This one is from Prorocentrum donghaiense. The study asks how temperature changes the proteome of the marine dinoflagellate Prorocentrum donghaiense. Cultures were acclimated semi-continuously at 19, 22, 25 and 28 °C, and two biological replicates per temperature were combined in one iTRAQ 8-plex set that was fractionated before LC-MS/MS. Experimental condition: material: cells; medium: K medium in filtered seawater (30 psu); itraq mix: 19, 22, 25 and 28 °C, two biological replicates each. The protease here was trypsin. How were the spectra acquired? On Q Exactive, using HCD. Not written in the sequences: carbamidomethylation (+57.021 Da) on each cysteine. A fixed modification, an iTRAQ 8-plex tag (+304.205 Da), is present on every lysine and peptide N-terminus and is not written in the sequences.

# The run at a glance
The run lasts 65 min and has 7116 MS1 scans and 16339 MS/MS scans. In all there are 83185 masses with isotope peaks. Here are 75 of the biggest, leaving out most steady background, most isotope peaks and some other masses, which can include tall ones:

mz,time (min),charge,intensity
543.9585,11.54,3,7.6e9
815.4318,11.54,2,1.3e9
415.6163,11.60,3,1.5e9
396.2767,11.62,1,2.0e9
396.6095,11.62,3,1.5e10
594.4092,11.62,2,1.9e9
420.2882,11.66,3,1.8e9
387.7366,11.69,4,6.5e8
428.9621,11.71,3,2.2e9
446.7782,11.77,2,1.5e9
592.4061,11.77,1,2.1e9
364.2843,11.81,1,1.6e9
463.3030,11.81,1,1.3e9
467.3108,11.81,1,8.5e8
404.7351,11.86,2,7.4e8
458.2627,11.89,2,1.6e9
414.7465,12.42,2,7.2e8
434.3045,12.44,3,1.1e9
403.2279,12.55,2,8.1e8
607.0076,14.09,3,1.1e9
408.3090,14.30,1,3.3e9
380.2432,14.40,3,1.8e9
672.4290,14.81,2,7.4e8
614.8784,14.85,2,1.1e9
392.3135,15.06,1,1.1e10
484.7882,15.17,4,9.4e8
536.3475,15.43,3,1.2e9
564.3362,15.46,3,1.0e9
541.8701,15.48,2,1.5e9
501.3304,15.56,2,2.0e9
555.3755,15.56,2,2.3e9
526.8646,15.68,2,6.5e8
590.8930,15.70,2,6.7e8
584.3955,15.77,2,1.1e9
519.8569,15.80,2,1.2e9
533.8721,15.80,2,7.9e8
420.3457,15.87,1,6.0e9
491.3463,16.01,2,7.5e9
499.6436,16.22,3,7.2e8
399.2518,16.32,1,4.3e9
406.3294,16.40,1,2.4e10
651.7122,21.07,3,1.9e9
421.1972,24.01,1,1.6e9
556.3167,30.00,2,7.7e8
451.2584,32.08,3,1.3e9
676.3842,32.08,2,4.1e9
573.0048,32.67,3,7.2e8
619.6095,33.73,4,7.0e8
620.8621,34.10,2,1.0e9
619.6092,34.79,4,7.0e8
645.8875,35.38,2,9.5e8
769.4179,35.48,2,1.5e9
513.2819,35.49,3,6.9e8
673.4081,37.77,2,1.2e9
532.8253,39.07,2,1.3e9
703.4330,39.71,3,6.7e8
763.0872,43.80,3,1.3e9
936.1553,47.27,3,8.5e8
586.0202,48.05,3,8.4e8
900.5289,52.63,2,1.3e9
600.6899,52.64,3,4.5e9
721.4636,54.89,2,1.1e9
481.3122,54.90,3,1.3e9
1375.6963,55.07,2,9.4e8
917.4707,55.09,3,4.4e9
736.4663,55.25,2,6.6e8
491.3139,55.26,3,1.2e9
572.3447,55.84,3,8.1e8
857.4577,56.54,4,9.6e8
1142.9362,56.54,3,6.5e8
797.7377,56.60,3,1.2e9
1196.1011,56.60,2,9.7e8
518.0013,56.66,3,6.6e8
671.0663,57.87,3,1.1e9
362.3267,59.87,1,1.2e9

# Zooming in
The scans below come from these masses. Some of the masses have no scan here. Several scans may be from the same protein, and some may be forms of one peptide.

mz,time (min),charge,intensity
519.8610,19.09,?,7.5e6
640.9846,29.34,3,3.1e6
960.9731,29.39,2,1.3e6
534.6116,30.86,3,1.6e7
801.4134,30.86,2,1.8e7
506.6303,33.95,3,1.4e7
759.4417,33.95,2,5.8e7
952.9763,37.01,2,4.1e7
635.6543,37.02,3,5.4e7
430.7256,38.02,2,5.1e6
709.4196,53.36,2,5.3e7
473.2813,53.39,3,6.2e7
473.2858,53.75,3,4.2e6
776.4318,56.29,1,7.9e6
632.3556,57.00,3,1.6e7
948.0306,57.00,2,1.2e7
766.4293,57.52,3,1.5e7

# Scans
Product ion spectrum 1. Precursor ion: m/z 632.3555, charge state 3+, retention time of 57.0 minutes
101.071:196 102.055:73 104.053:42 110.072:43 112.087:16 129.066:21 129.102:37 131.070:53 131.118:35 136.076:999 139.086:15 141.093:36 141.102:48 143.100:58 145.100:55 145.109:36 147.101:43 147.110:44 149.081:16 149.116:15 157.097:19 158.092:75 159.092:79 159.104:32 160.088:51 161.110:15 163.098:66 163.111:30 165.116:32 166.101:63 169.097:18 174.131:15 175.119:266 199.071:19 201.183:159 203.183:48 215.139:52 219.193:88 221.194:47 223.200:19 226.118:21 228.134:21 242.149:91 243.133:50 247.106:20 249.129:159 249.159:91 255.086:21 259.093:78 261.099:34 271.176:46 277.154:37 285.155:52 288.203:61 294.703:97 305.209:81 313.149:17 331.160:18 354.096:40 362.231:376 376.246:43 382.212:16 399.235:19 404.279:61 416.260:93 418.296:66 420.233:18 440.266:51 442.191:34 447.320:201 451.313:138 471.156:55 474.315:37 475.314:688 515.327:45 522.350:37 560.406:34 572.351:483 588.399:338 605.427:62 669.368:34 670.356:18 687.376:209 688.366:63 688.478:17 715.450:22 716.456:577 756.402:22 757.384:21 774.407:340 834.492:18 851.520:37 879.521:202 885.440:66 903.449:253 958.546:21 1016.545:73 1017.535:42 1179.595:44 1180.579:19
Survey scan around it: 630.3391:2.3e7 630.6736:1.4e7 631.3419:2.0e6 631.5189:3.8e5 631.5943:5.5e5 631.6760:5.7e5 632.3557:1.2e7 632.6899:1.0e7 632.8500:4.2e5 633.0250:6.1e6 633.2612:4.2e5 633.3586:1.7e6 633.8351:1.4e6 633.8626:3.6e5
Ions assigned: y1 175.119, y2 288.203, y3 416.260, y4 515.327, y5 572.351, y6 687.376, y7 774.407, y8 903.449, y10 1179.595, b1 362.231, b2 475.314, b3 588.399, b4 716.456, b5 879.521, y1-NH3 158.092, y2-NH3 271.176, y3-NH3 399.235, y6-NH3 670.356, y7-H2O 756.402, y7-NH3 757.384, y8-H2O 885.440, a2 447.320, a3 560.406, a5 851.520, GV-CO internal 129.102, GV internal 157.097, LE-CO internal 215.139, VQ internal 228.134, LQ internal 242.149, LE internal 243.133, YL-CO internal 249.159, YL internal 277.154, GVQ internal 285.155, immonium Q 101.071, immonium E 102.055, immonium R-NH3 112.087, immonium Y 136.076, tag ion 305.209
Hits: {"GILQYLESN[Deamidated]GVQIR": "very strong, 99%"}

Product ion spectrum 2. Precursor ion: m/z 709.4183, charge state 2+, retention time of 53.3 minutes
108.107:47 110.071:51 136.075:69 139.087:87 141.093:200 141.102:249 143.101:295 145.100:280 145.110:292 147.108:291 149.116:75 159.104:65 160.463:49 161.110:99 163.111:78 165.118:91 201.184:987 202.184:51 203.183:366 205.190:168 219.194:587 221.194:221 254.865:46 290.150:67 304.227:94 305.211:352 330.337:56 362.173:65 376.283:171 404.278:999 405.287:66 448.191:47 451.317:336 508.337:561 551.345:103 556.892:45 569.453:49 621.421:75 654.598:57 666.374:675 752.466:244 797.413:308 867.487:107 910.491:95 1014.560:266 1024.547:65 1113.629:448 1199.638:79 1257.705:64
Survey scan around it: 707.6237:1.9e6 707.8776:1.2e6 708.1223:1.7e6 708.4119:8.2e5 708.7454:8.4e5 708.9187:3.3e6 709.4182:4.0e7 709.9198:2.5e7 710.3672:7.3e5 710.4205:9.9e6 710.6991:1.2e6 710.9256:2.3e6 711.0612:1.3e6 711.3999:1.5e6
Ions assigned: y1 451.317, y2 508.337, y3 621.421, y4 752.466, y5 867.487, y6 1014.560, b1 404.278, b2 551.345, b3 666.374, b4 797.413, b5 910.491, a1 376.283, tag ion 305.211
Hits: {"VFDMIGK": "very strong, 99%"}

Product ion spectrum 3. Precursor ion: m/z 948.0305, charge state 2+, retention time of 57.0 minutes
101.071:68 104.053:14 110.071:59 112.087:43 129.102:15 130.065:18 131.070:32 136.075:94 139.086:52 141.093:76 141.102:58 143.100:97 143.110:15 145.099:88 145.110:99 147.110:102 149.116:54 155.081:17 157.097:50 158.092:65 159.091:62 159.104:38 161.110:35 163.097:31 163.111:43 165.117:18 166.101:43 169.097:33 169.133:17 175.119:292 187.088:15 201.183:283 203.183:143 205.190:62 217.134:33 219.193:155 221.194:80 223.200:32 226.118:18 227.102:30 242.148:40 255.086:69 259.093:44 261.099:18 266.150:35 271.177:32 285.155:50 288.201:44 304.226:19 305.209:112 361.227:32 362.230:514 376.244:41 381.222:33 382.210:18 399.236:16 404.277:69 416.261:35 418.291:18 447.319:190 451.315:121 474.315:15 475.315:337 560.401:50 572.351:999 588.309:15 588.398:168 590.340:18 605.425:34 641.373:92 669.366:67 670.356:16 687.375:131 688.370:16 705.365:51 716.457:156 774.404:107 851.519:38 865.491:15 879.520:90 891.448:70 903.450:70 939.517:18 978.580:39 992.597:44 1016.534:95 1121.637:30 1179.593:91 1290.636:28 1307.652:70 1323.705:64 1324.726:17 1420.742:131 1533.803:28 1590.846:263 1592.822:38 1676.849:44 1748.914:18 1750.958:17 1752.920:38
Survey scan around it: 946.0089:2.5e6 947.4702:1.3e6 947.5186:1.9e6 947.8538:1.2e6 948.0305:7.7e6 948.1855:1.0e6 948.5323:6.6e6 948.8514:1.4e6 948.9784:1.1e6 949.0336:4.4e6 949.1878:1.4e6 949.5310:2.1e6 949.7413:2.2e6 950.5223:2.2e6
Same neutral mass as scan 1, in a different charge state and at about the same time. Recurring here: that scan's y1, y2, y3, y5, y6, y7, y8 and y10.
Ions assigned: y1 175.119, y2 288.201, y3 416.261, y5 572.351, y6 687.375, y7 774.404, y8 903.450, y9 1016.534, y10 1179.593, y11 1307.652, y12 1420.742, y13 1533.803, b1 362.230, b2 475.315, b3 588.398, b4 716.457, b5 879.520, b6 992.597, b7 1121.637, b9 1323.705, y1-NH3 158.092, y2-NH3 271.177, y3-NH3 399.236, y6-NH3 670.356, y11-NH3 1290.636, a2 447.319, a3 560.401, precursor-NH3++ 939.517, GV-CO internal 129.102, GV internal 157.097, LQ internal 242.148, GVQ internal 285.155, immonium Q 101.071, immonium R-NH3 112.087, immonium Y 136.075, tag ion 305.209
Hits: {"GILQYLESN[Deamidated]GVQIR": "very strong, 99%"}

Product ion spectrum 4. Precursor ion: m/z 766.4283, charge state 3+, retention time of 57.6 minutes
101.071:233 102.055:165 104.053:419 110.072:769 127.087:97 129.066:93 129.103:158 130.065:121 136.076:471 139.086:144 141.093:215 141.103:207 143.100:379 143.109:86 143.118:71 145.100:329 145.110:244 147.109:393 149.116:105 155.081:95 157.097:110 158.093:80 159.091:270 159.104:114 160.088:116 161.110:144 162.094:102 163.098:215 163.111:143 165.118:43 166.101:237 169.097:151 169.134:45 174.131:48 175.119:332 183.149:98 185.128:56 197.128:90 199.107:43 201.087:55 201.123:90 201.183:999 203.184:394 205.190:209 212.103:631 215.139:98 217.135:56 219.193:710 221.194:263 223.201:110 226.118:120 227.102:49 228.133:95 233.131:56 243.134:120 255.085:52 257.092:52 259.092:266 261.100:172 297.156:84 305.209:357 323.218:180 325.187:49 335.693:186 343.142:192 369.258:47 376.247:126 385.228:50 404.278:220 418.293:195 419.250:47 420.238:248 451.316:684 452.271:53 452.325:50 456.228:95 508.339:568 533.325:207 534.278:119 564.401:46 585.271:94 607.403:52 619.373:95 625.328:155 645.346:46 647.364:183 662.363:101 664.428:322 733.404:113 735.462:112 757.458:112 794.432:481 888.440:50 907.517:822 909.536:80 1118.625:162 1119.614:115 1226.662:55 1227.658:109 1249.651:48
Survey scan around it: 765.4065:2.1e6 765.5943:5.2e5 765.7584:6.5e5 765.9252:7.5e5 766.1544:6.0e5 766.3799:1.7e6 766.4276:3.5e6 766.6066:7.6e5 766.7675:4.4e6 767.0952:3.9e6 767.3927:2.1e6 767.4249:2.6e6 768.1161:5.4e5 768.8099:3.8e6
Ions assigned: y1 451.316, y2 508.339, y3 607.403, y4 664.428, y5 735.462, b1 420.238, b2 534.278, b3 647.364, b4 794.432, b5 907.517, b7 1118.625, b8 1249.651, a3 619.373, AGV internal 228.133, LPN internal 325.187, PNM internal 343.142, LPNM internal 456.228, PNMLE internal 585.271, immonium E 102.055, immonium M 104.053, tag ion 305.209
Hits: {"DNLFLPNMLEAAGVGK": "very strong, 99%"}

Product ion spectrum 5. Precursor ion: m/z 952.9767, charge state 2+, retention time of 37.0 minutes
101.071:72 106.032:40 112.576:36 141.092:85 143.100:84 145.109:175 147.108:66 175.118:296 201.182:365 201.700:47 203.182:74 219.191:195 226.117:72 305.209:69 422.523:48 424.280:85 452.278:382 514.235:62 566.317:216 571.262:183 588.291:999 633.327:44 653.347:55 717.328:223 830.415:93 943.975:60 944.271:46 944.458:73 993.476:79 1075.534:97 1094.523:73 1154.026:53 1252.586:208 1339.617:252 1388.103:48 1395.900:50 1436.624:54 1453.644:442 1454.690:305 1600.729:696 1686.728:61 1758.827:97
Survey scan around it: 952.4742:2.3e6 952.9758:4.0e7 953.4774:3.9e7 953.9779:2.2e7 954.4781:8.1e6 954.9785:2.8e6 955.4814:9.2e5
Ions assigned: y1 175.118, y5 588.291, y6 717.328, y7 830.415, y8 993.476, y9 1094.523, y11 1252.586, y12 1339.617, y13 1453.644, b1 452.278, b2 566.317, b3 653.347, b7 1075.534, y4-NH3 514.235, y5-NH3 571.262, y13-NH3 1436.624, b11-NH3 1454.690, a1 424.280, precursor-H2O++ 943.975, precursor-NH3++ 944.458, PQ internal 226.117, immonium Q 101.071, tag ion 305.209
Hits: {"FNSGTTYIEGPQMR": "very strong, 99%"}

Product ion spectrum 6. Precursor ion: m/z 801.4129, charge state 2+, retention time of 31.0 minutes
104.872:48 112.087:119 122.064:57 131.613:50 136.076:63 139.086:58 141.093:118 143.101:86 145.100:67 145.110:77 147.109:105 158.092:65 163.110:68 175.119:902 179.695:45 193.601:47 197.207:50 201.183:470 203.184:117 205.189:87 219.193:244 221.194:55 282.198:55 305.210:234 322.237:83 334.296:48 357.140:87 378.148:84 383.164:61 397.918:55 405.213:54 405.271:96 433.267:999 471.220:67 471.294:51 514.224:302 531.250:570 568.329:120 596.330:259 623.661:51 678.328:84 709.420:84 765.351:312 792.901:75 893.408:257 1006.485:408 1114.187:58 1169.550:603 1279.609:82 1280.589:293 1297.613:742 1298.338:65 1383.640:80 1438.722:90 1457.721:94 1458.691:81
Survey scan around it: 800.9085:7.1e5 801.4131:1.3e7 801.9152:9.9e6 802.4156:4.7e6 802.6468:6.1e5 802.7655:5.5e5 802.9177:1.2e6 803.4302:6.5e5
Ions assigned: y1 175.119, y5 531.250, y6 678.328, y7 765.351, y8 893.408, y9 1006.485, y10 1169.550, b1 433.267, b2 596.330, b3 709.420, y1-NH3 158.092, y5-NH3 514.224, a1 405.271, a2 568.329, precursor-NH3++ 792.901, PGSD internal 357.140, YLQ internal 405.213, immonium R-NH3 112.087, immonium Y 136.076, tag ion 305.210
Hits: {"QYLQSFPGSDR": "very strong, 98%"}

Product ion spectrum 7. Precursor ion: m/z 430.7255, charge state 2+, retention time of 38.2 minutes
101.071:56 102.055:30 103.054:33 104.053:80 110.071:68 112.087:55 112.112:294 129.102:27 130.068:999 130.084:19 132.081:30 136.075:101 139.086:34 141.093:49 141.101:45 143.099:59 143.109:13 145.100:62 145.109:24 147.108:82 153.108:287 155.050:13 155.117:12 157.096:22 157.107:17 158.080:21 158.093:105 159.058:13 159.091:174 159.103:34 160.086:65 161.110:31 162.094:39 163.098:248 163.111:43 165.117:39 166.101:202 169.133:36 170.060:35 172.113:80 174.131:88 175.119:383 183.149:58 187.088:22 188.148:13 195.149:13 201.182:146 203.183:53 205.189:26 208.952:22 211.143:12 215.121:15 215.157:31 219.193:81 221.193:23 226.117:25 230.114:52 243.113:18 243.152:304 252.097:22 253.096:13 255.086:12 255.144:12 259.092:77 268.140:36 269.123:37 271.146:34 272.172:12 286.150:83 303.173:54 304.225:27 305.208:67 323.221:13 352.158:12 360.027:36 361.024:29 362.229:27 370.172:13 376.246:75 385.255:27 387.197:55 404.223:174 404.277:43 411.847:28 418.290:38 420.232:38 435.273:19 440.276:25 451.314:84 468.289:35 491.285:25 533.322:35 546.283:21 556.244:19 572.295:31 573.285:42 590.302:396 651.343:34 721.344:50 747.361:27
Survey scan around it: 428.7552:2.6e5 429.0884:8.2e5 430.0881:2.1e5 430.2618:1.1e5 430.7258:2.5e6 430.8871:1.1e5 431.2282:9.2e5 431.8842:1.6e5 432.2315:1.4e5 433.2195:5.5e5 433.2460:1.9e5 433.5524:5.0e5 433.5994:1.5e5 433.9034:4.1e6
Ions assigned: none made
Hits: unidentified

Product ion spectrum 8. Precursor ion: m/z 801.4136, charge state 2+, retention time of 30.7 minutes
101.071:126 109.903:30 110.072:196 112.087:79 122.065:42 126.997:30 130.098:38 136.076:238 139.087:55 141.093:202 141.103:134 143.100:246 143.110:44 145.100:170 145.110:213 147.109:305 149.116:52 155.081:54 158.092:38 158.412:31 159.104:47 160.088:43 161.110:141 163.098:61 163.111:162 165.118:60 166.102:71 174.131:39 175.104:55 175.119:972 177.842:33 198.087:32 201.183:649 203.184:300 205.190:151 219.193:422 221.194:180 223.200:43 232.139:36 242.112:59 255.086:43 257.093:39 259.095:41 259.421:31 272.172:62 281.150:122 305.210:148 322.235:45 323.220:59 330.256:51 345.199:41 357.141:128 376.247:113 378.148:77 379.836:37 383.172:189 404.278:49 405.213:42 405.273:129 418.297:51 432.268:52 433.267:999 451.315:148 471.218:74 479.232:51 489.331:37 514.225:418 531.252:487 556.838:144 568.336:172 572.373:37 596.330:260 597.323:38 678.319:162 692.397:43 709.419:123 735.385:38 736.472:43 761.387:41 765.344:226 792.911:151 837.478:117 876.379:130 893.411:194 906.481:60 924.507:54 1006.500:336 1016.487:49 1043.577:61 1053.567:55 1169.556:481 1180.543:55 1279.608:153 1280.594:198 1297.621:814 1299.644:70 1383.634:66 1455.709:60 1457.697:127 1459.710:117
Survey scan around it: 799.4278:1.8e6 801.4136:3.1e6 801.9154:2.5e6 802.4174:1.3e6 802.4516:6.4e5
The same precursor as scan 6 and at about the same time. The peaks in common include that scan's b3, y1, y5, y6, y7, y8, y9 and y10.
Ions assigned: y1 175.119, y5 531.252, y6 678.319, y7 765.344, y8 893.411, y9 1006.500, y10 1169.556, b1 433.267, b2 596.330, b3 709.419, b4 837.478, b5 924.507, y1-NH3 158.092, y5-NH3 514.225, y8-NH3 876.379, b3-NH3 692.397, b6-H2O 1053.567, a1 405.273, a2 568.336, PG internal 155.081, PGS internal 242.112, PGSD internal 357.141, YLQ internal 405.213, immonium Q 101.071, immonium R-NH3 112.087, immonium Y 136.076, tag ion 305.210
Hits: {"QYLQSFPGSDR": "strong, 95%"}

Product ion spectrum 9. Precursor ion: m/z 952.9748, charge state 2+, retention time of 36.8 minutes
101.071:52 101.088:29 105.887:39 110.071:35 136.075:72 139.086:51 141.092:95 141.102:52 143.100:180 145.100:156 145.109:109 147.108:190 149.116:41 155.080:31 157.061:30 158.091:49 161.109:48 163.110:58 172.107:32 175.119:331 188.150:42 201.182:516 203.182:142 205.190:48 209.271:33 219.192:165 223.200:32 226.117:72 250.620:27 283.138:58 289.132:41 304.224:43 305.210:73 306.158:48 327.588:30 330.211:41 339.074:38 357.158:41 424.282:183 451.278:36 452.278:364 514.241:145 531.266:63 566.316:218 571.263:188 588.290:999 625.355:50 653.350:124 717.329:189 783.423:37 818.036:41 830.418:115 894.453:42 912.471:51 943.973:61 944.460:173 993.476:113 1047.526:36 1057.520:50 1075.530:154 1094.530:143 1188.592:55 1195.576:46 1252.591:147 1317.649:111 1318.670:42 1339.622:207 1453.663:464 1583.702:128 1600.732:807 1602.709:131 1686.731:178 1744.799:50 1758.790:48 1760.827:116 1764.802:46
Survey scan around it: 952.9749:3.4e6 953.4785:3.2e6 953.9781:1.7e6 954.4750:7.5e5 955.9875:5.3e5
Same precursor as scan 5 and at about the same time. Recurring here: that scan's y5, y6, y7, y8, y9, y11, y12 and y13.
Ions assigned: y1 175.119, y2 306.158, y4 531.266, y5 588.290, y6 717.329, y7 830.418, y8 993.476, y9 1094.530, y10 1195.576, y11 1252.591, y12 1339.622, y13 1453.663, b1 452.278, b2 566.316, b3 653.350, b6 912.471, b7 1075.530, b9 1317.649, y1-NH3 158.091, y2-NH3 289.132, y4-NH3 514.241, y5-NH3 571.263, b6-H2O 894.453, b7-H2O 1057.520, a1 424.282, a3 625.355, precursor-H2O++ 943.973, precursor-NH3++ 944.460, GP internal 155.080, PQ internal 226.117, GPQ internal 283.138, PQM internal 357.158, immonium Q 101.071, immonium Y 136.075, tag ion 305.210
Hits: {"FNSGTTYIEGPQMR": "very strong, 99%"}

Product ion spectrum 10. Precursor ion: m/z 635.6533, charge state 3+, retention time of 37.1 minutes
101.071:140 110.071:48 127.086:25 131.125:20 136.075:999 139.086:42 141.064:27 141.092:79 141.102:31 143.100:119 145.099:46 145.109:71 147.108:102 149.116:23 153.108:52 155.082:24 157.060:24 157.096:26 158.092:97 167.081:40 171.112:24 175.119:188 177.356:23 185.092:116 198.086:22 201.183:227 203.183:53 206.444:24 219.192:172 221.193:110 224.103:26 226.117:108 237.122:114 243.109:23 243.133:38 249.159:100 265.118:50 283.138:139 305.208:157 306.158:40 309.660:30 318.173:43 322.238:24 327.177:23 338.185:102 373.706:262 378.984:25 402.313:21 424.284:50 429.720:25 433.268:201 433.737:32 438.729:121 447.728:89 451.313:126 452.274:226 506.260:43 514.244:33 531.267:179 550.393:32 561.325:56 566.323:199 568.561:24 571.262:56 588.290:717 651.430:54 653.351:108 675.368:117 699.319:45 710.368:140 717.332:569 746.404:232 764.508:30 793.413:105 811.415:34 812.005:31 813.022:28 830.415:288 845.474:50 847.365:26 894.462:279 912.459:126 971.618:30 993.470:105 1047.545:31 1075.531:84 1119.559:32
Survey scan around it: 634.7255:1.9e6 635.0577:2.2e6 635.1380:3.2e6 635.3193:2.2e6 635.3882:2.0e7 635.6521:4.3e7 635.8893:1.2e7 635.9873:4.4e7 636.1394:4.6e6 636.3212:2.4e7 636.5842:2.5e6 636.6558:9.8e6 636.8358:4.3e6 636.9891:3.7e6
The same neutral mass as scan 5, in a different charge state and at about the same time. Shared peaks include that scan's b2, b3, b7, y1, y5, y6, y7 and y8.
Ions assigned: y1 175.119, y2 306.158, y4 531.267, y5 588.290, y6 717.332, y7 830.415, y8 993.470, b1 452.274, b2 566.323, b3 653.351, b4 710.368, b5 811.415, b6 912.459, b7 1075.531, y1-NH3 158.092, y4-NH3 514.244, y5-NH3 571.262, y6-H2O 699.319, b5-H2O 793.413, b6-H2O 894.462, a1 424.284, GP-CO internal 127.086, GP internal 155.082, PQ internal 226.117, TY-CO internal 237.122, IE internal 243.133, TY internal 265.118, GPQ internal 283.138, immonium Q 101.071, immonium Y 136.075
Hits: {"FNSGTTYIEGPQMR": "very strong, 99%"}

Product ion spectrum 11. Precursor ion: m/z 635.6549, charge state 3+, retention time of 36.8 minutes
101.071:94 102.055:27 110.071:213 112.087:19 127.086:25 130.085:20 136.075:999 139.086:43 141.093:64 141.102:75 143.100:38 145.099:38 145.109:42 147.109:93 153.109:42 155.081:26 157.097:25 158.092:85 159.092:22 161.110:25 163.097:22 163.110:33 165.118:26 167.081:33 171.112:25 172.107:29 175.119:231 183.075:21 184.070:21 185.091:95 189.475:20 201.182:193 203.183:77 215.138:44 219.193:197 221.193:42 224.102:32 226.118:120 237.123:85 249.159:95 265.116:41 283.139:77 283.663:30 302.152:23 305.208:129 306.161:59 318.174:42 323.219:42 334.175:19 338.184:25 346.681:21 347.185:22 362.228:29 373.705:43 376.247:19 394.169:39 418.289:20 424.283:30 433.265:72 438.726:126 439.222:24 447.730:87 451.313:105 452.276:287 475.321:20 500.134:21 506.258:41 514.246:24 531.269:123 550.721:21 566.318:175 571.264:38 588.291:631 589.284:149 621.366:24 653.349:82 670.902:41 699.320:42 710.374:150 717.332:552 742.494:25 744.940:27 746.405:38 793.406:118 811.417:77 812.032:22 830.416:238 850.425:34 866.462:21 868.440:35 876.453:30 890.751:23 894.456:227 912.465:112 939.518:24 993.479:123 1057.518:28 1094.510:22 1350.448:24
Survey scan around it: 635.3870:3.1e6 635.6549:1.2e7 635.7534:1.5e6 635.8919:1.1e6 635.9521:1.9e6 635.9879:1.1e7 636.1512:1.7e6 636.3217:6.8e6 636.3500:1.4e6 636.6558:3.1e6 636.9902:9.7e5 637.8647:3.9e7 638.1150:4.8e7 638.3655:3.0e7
Same neutral mass as scan 5, in a different charge state and at about the same time. The peaks in common include scan 5's b2, b3, y1, y5, y6, y7, y8 and y9.
Ions assigned: y1 175.119, y2 306.161, y4 531.269, y5 588.291, y6 717.332, y7 830.416, y8 993.479, y9 1094.510, b1 452.276, b2 566.318, b3 653.349, b4 710.374, b5 811.417, b6 912.465, y1-NH3 158.092, y4-NH3 514.246, y5-NH3 571.264, y6-H2O 699.320, y10-H2O++ 589.284, b5-H2O 793.406, b6-H2O 894.456, b7-H2O 1057.518, a1 424.283, GP-CO internal 127.086, GP internal 155.081, PQ internal 226.118, TY-CO internal 237.123, TY internal 265.116, GPQ internal 283.139, immonium Q 101.071, immonium E 102.055, immonium R-NH3 112.087, immonium Y 136.075
Hits: {"FNSGTTYIEGPQMR": "very strong, 99%"}

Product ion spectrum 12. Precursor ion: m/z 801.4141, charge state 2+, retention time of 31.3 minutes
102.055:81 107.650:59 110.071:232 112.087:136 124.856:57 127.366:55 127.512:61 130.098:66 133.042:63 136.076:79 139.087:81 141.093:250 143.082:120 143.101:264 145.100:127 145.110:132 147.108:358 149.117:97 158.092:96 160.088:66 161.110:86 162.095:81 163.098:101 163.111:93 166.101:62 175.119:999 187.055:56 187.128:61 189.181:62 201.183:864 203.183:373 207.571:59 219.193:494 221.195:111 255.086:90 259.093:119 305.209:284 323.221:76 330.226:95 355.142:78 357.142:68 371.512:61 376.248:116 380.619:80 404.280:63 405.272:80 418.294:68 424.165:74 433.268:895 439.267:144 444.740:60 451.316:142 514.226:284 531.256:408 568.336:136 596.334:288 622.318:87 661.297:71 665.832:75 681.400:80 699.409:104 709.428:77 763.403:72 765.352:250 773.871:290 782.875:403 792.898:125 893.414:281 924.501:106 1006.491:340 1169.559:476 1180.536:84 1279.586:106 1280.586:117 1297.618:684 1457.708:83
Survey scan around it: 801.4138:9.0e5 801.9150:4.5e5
The same precursor as scan 8. Recurring here: scan 8's b3, b5, y1, y5, y7, y8, y9 and y10.
Ions assigned: y1 175.119, y5 531.256, y7 765.352, y8 893.414, y9 1006.491, y10 1169.559, b1 433.268, b2 596.334, b3 709.428, b5 924.501, y1-NH3 158.092, y5-NH3 514.226, y6-NH3 661.297, a1 405.272, a2 568.336, precursor-NH3++ 792.898, PGSD internal 357.142, immonium R-NH3 112.087, immonium Y 136.076
Hits: {"QYLQSFPGSDR": "strong, 95%"}

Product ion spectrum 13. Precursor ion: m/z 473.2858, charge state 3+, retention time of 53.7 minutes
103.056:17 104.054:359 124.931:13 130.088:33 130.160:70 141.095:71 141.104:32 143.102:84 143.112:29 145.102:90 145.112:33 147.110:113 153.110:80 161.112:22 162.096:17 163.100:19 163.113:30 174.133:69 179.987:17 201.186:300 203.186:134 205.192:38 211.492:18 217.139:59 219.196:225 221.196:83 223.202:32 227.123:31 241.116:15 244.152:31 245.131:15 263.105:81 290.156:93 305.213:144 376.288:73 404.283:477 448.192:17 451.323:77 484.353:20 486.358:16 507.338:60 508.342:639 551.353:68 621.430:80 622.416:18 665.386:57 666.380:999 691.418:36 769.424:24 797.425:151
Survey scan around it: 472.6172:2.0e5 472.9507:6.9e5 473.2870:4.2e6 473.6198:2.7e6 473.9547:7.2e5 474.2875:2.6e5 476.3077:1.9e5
The same neutral mass as scan 2, in a different charge state and at about the same time. Shared peaks include scan 2's b1, b2, b3, b4, y1, y2 and y3.
Ions assigned: y1 451.323, y2 508.342, y3 621.430, b1 404.283, b2 551.353, b3 666.380, b4 797.425, a1 376.288, a4 769.424, FD internal 263.105, immonium M 104.054, tag ion 305.213
Hits: {"VFDMIGK": "strong, 90%"}

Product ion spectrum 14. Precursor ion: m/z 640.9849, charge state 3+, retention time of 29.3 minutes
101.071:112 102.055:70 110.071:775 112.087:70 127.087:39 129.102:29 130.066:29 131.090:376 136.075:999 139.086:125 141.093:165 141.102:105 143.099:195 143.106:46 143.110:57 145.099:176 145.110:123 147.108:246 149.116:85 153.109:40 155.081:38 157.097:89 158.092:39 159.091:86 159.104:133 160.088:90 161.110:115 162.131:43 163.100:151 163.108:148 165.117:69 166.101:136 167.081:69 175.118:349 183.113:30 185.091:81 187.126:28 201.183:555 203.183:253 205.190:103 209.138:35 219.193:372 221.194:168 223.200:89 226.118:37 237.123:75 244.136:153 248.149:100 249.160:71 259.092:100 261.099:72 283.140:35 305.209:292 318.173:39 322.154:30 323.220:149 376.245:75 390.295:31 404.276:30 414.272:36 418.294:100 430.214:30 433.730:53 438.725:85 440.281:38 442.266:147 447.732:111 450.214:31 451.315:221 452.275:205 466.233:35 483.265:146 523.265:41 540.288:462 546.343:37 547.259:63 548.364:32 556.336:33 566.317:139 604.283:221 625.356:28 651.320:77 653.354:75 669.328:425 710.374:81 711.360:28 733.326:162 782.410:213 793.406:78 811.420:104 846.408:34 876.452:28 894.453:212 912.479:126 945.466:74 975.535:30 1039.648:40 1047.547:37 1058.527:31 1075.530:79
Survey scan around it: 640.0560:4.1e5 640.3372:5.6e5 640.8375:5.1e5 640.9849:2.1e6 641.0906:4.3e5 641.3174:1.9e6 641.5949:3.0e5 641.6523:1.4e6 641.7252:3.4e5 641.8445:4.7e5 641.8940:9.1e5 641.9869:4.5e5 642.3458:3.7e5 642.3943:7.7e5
Relative to scan 11, the neutral mass is about 15.99 Da heavier. Shared peaks include scan 11's b1, b2, b3, b4, b5, b6 and y1. Shifted by that mass: that scan's y2 to 322.154, y4 to 547.259, y5 to 604.283, y6 to 733.326, y7 to 846.408.
Ions assigned: y1 175.118, y2 322.154, y3 450.214, y4 547.259, y5 604.283, y6 733.326, y7 846.408, b1 452.275, b2 566.317, b3 653.354, b4 710.374, b5 811.420, b6 912.479, b7 1075.530, y1-NH3 158.092, y4-CH4SO 483.265, y5-CH4SO 540.288, y6-CH4SO 669.328, y7-CH4SO 782.410, b5-H2O 793.406, b6-H2O 894.453, a3 625.356, GPQ internal 283.140, immonium Q 101.071, immonium E 102.055, immonium R-NH3 112.087, immonium Y 136.075, tag ion 305.209
Hits: {"FNSGTTYIEGPQM[Oxidation]R": "very strong, 99%"}

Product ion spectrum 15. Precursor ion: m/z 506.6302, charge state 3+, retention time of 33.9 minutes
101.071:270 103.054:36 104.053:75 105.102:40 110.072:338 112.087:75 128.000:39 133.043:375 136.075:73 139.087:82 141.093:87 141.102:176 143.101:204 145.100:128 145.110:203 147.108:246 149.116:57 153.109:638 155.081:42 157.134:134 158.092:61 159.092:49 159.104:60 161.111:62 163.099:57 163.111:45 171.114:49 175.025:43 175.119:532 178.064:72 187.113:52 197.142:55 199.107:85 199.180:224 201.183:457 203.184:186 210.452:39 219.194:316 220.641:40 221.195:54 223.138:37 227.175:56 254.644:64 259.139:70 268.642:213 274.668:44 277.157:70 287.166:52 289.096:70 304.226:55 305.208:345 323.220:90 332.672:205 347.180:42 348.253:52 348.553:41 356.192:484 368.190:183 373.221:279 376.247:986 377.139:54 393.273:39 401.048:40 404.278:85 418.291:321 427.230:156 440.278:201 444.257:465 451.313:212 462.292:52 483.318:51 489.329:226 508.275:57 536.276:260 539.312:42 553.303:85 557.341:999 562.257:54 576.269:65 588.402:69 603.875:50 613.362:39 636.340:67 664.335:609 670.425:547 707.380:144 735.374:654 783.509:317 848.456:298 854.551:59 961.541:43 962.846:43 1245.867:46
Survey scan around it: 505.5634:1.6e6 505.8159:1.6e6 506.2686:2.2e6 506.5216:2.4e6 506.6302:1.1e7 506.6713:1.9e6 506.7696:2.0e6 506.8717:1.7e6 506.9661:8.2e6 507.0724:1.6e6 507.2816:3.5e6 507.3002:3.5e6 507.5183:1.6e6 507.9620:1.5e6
Ions assigned: y1 175.119, y3 373.221, y3++ 187.113, y4 444.257, y5 557.341, y6 670.425, y7 783.509, y8 854.551, b1 376.247, b2 536.276, b3 664.335, b4 735.374, b5 848.456, b6 961.541, y1-NH3 158.092, y2-NH3 259.139, y3-NH3 356.192, y4-NH3 427.230, a1 348.253, a3 636.340, a4 707.380, PT-CO internal 171.114, PT internal 199.107, LI-CO internal 199.180, LI internal 227.175, CQ internal 289.096, immonium Q 101.071, immonium R-NH3 112.087, immonium C(cam) 133.043
Hits: {"ACQALILAPTR": "very strong, 99%"}

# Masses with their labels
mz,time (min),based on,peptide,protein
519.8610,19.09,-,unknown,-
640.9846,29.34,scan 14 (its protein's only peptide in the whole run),FNSGTTYIEGPQM[Oxidation]R,Uncharacterized protein (A0ABN9X1I9) (rests on one peptide)
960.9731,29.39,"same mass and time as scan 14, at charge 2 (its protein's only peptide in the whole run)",FNSGTTYIEGPQM[Oxidation]R,Uncharacterized protein (A0ABN9X1I9) (rests on one peptide)
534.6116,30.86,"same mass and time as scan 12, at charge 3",QYLQSFPGSDR,Uncharacterized protein (A0ABN9PL41)
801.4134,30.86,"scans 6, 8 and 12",QYLQSFPGSDR,Uncharacterized protein (A0ABN9PL41)
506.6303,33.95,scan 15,ACQALILAPTR,RNA helicase (A0ABN9TB50)
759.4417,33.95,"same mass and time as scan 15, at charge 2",ACQALILAPTR,RNA helicase (A0ABN9TB50)
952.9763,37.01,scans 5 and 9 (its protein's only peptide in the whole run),FNSGTTYIEGPQMR,Uncharacterized protein (A0ABN9X1I9) (rests on one peptide)
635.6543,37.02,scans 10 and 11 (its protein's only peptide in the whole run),FNSGTTYIEGPQMR,Uncharacterized protein (A0ABN9X1I9) (rests on one peptide)
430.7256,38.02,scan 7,unknown,-
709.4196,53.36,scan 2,VFDMIGK,RNA helicase (A0ABN9TB50)
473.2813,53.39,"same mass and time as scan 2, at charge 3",VFDMIGK,RNA helicase (A0ABN9TB50)
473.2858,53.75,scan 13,VFDMIGK,RNA helicase (A0ABN9TB50)
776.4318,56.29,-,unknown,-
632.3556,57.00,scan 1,GILQYLESN[Deamidated]GVQIR,Uncharacterized protein (A0ABN9PL41)
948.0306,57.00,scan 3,GILQYLESN[Deamidated]GVQIR,Uncharacterized protein (A0ABN9PL41)
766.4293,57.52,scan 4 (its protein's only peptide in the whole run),DNLFLPNMLEAAGVGK,3-beta hydroxysteroid dehydrogenase/isomerase domain-containing protein (A0ABN9U2C4) (rests on one peptide)

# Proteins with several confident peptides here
- Scans 1, 3, 6, 8 and 12: 2 peptides of Uncharacterized protein (PCOR1329_LOCUS3692, A0ABN9PL41, Prorocentrum cordatum). These scans cover residues 340-353 and 368-378 of its 433 residues.
- Scans 2, 13 and 15: 2 peptides of RNA helicase (PCOR1329_LOCUS36943, A0ABN9TB50, Prorocentrum cordatum). These scans cover residues 86-96 and 147-153 of its 391 residues.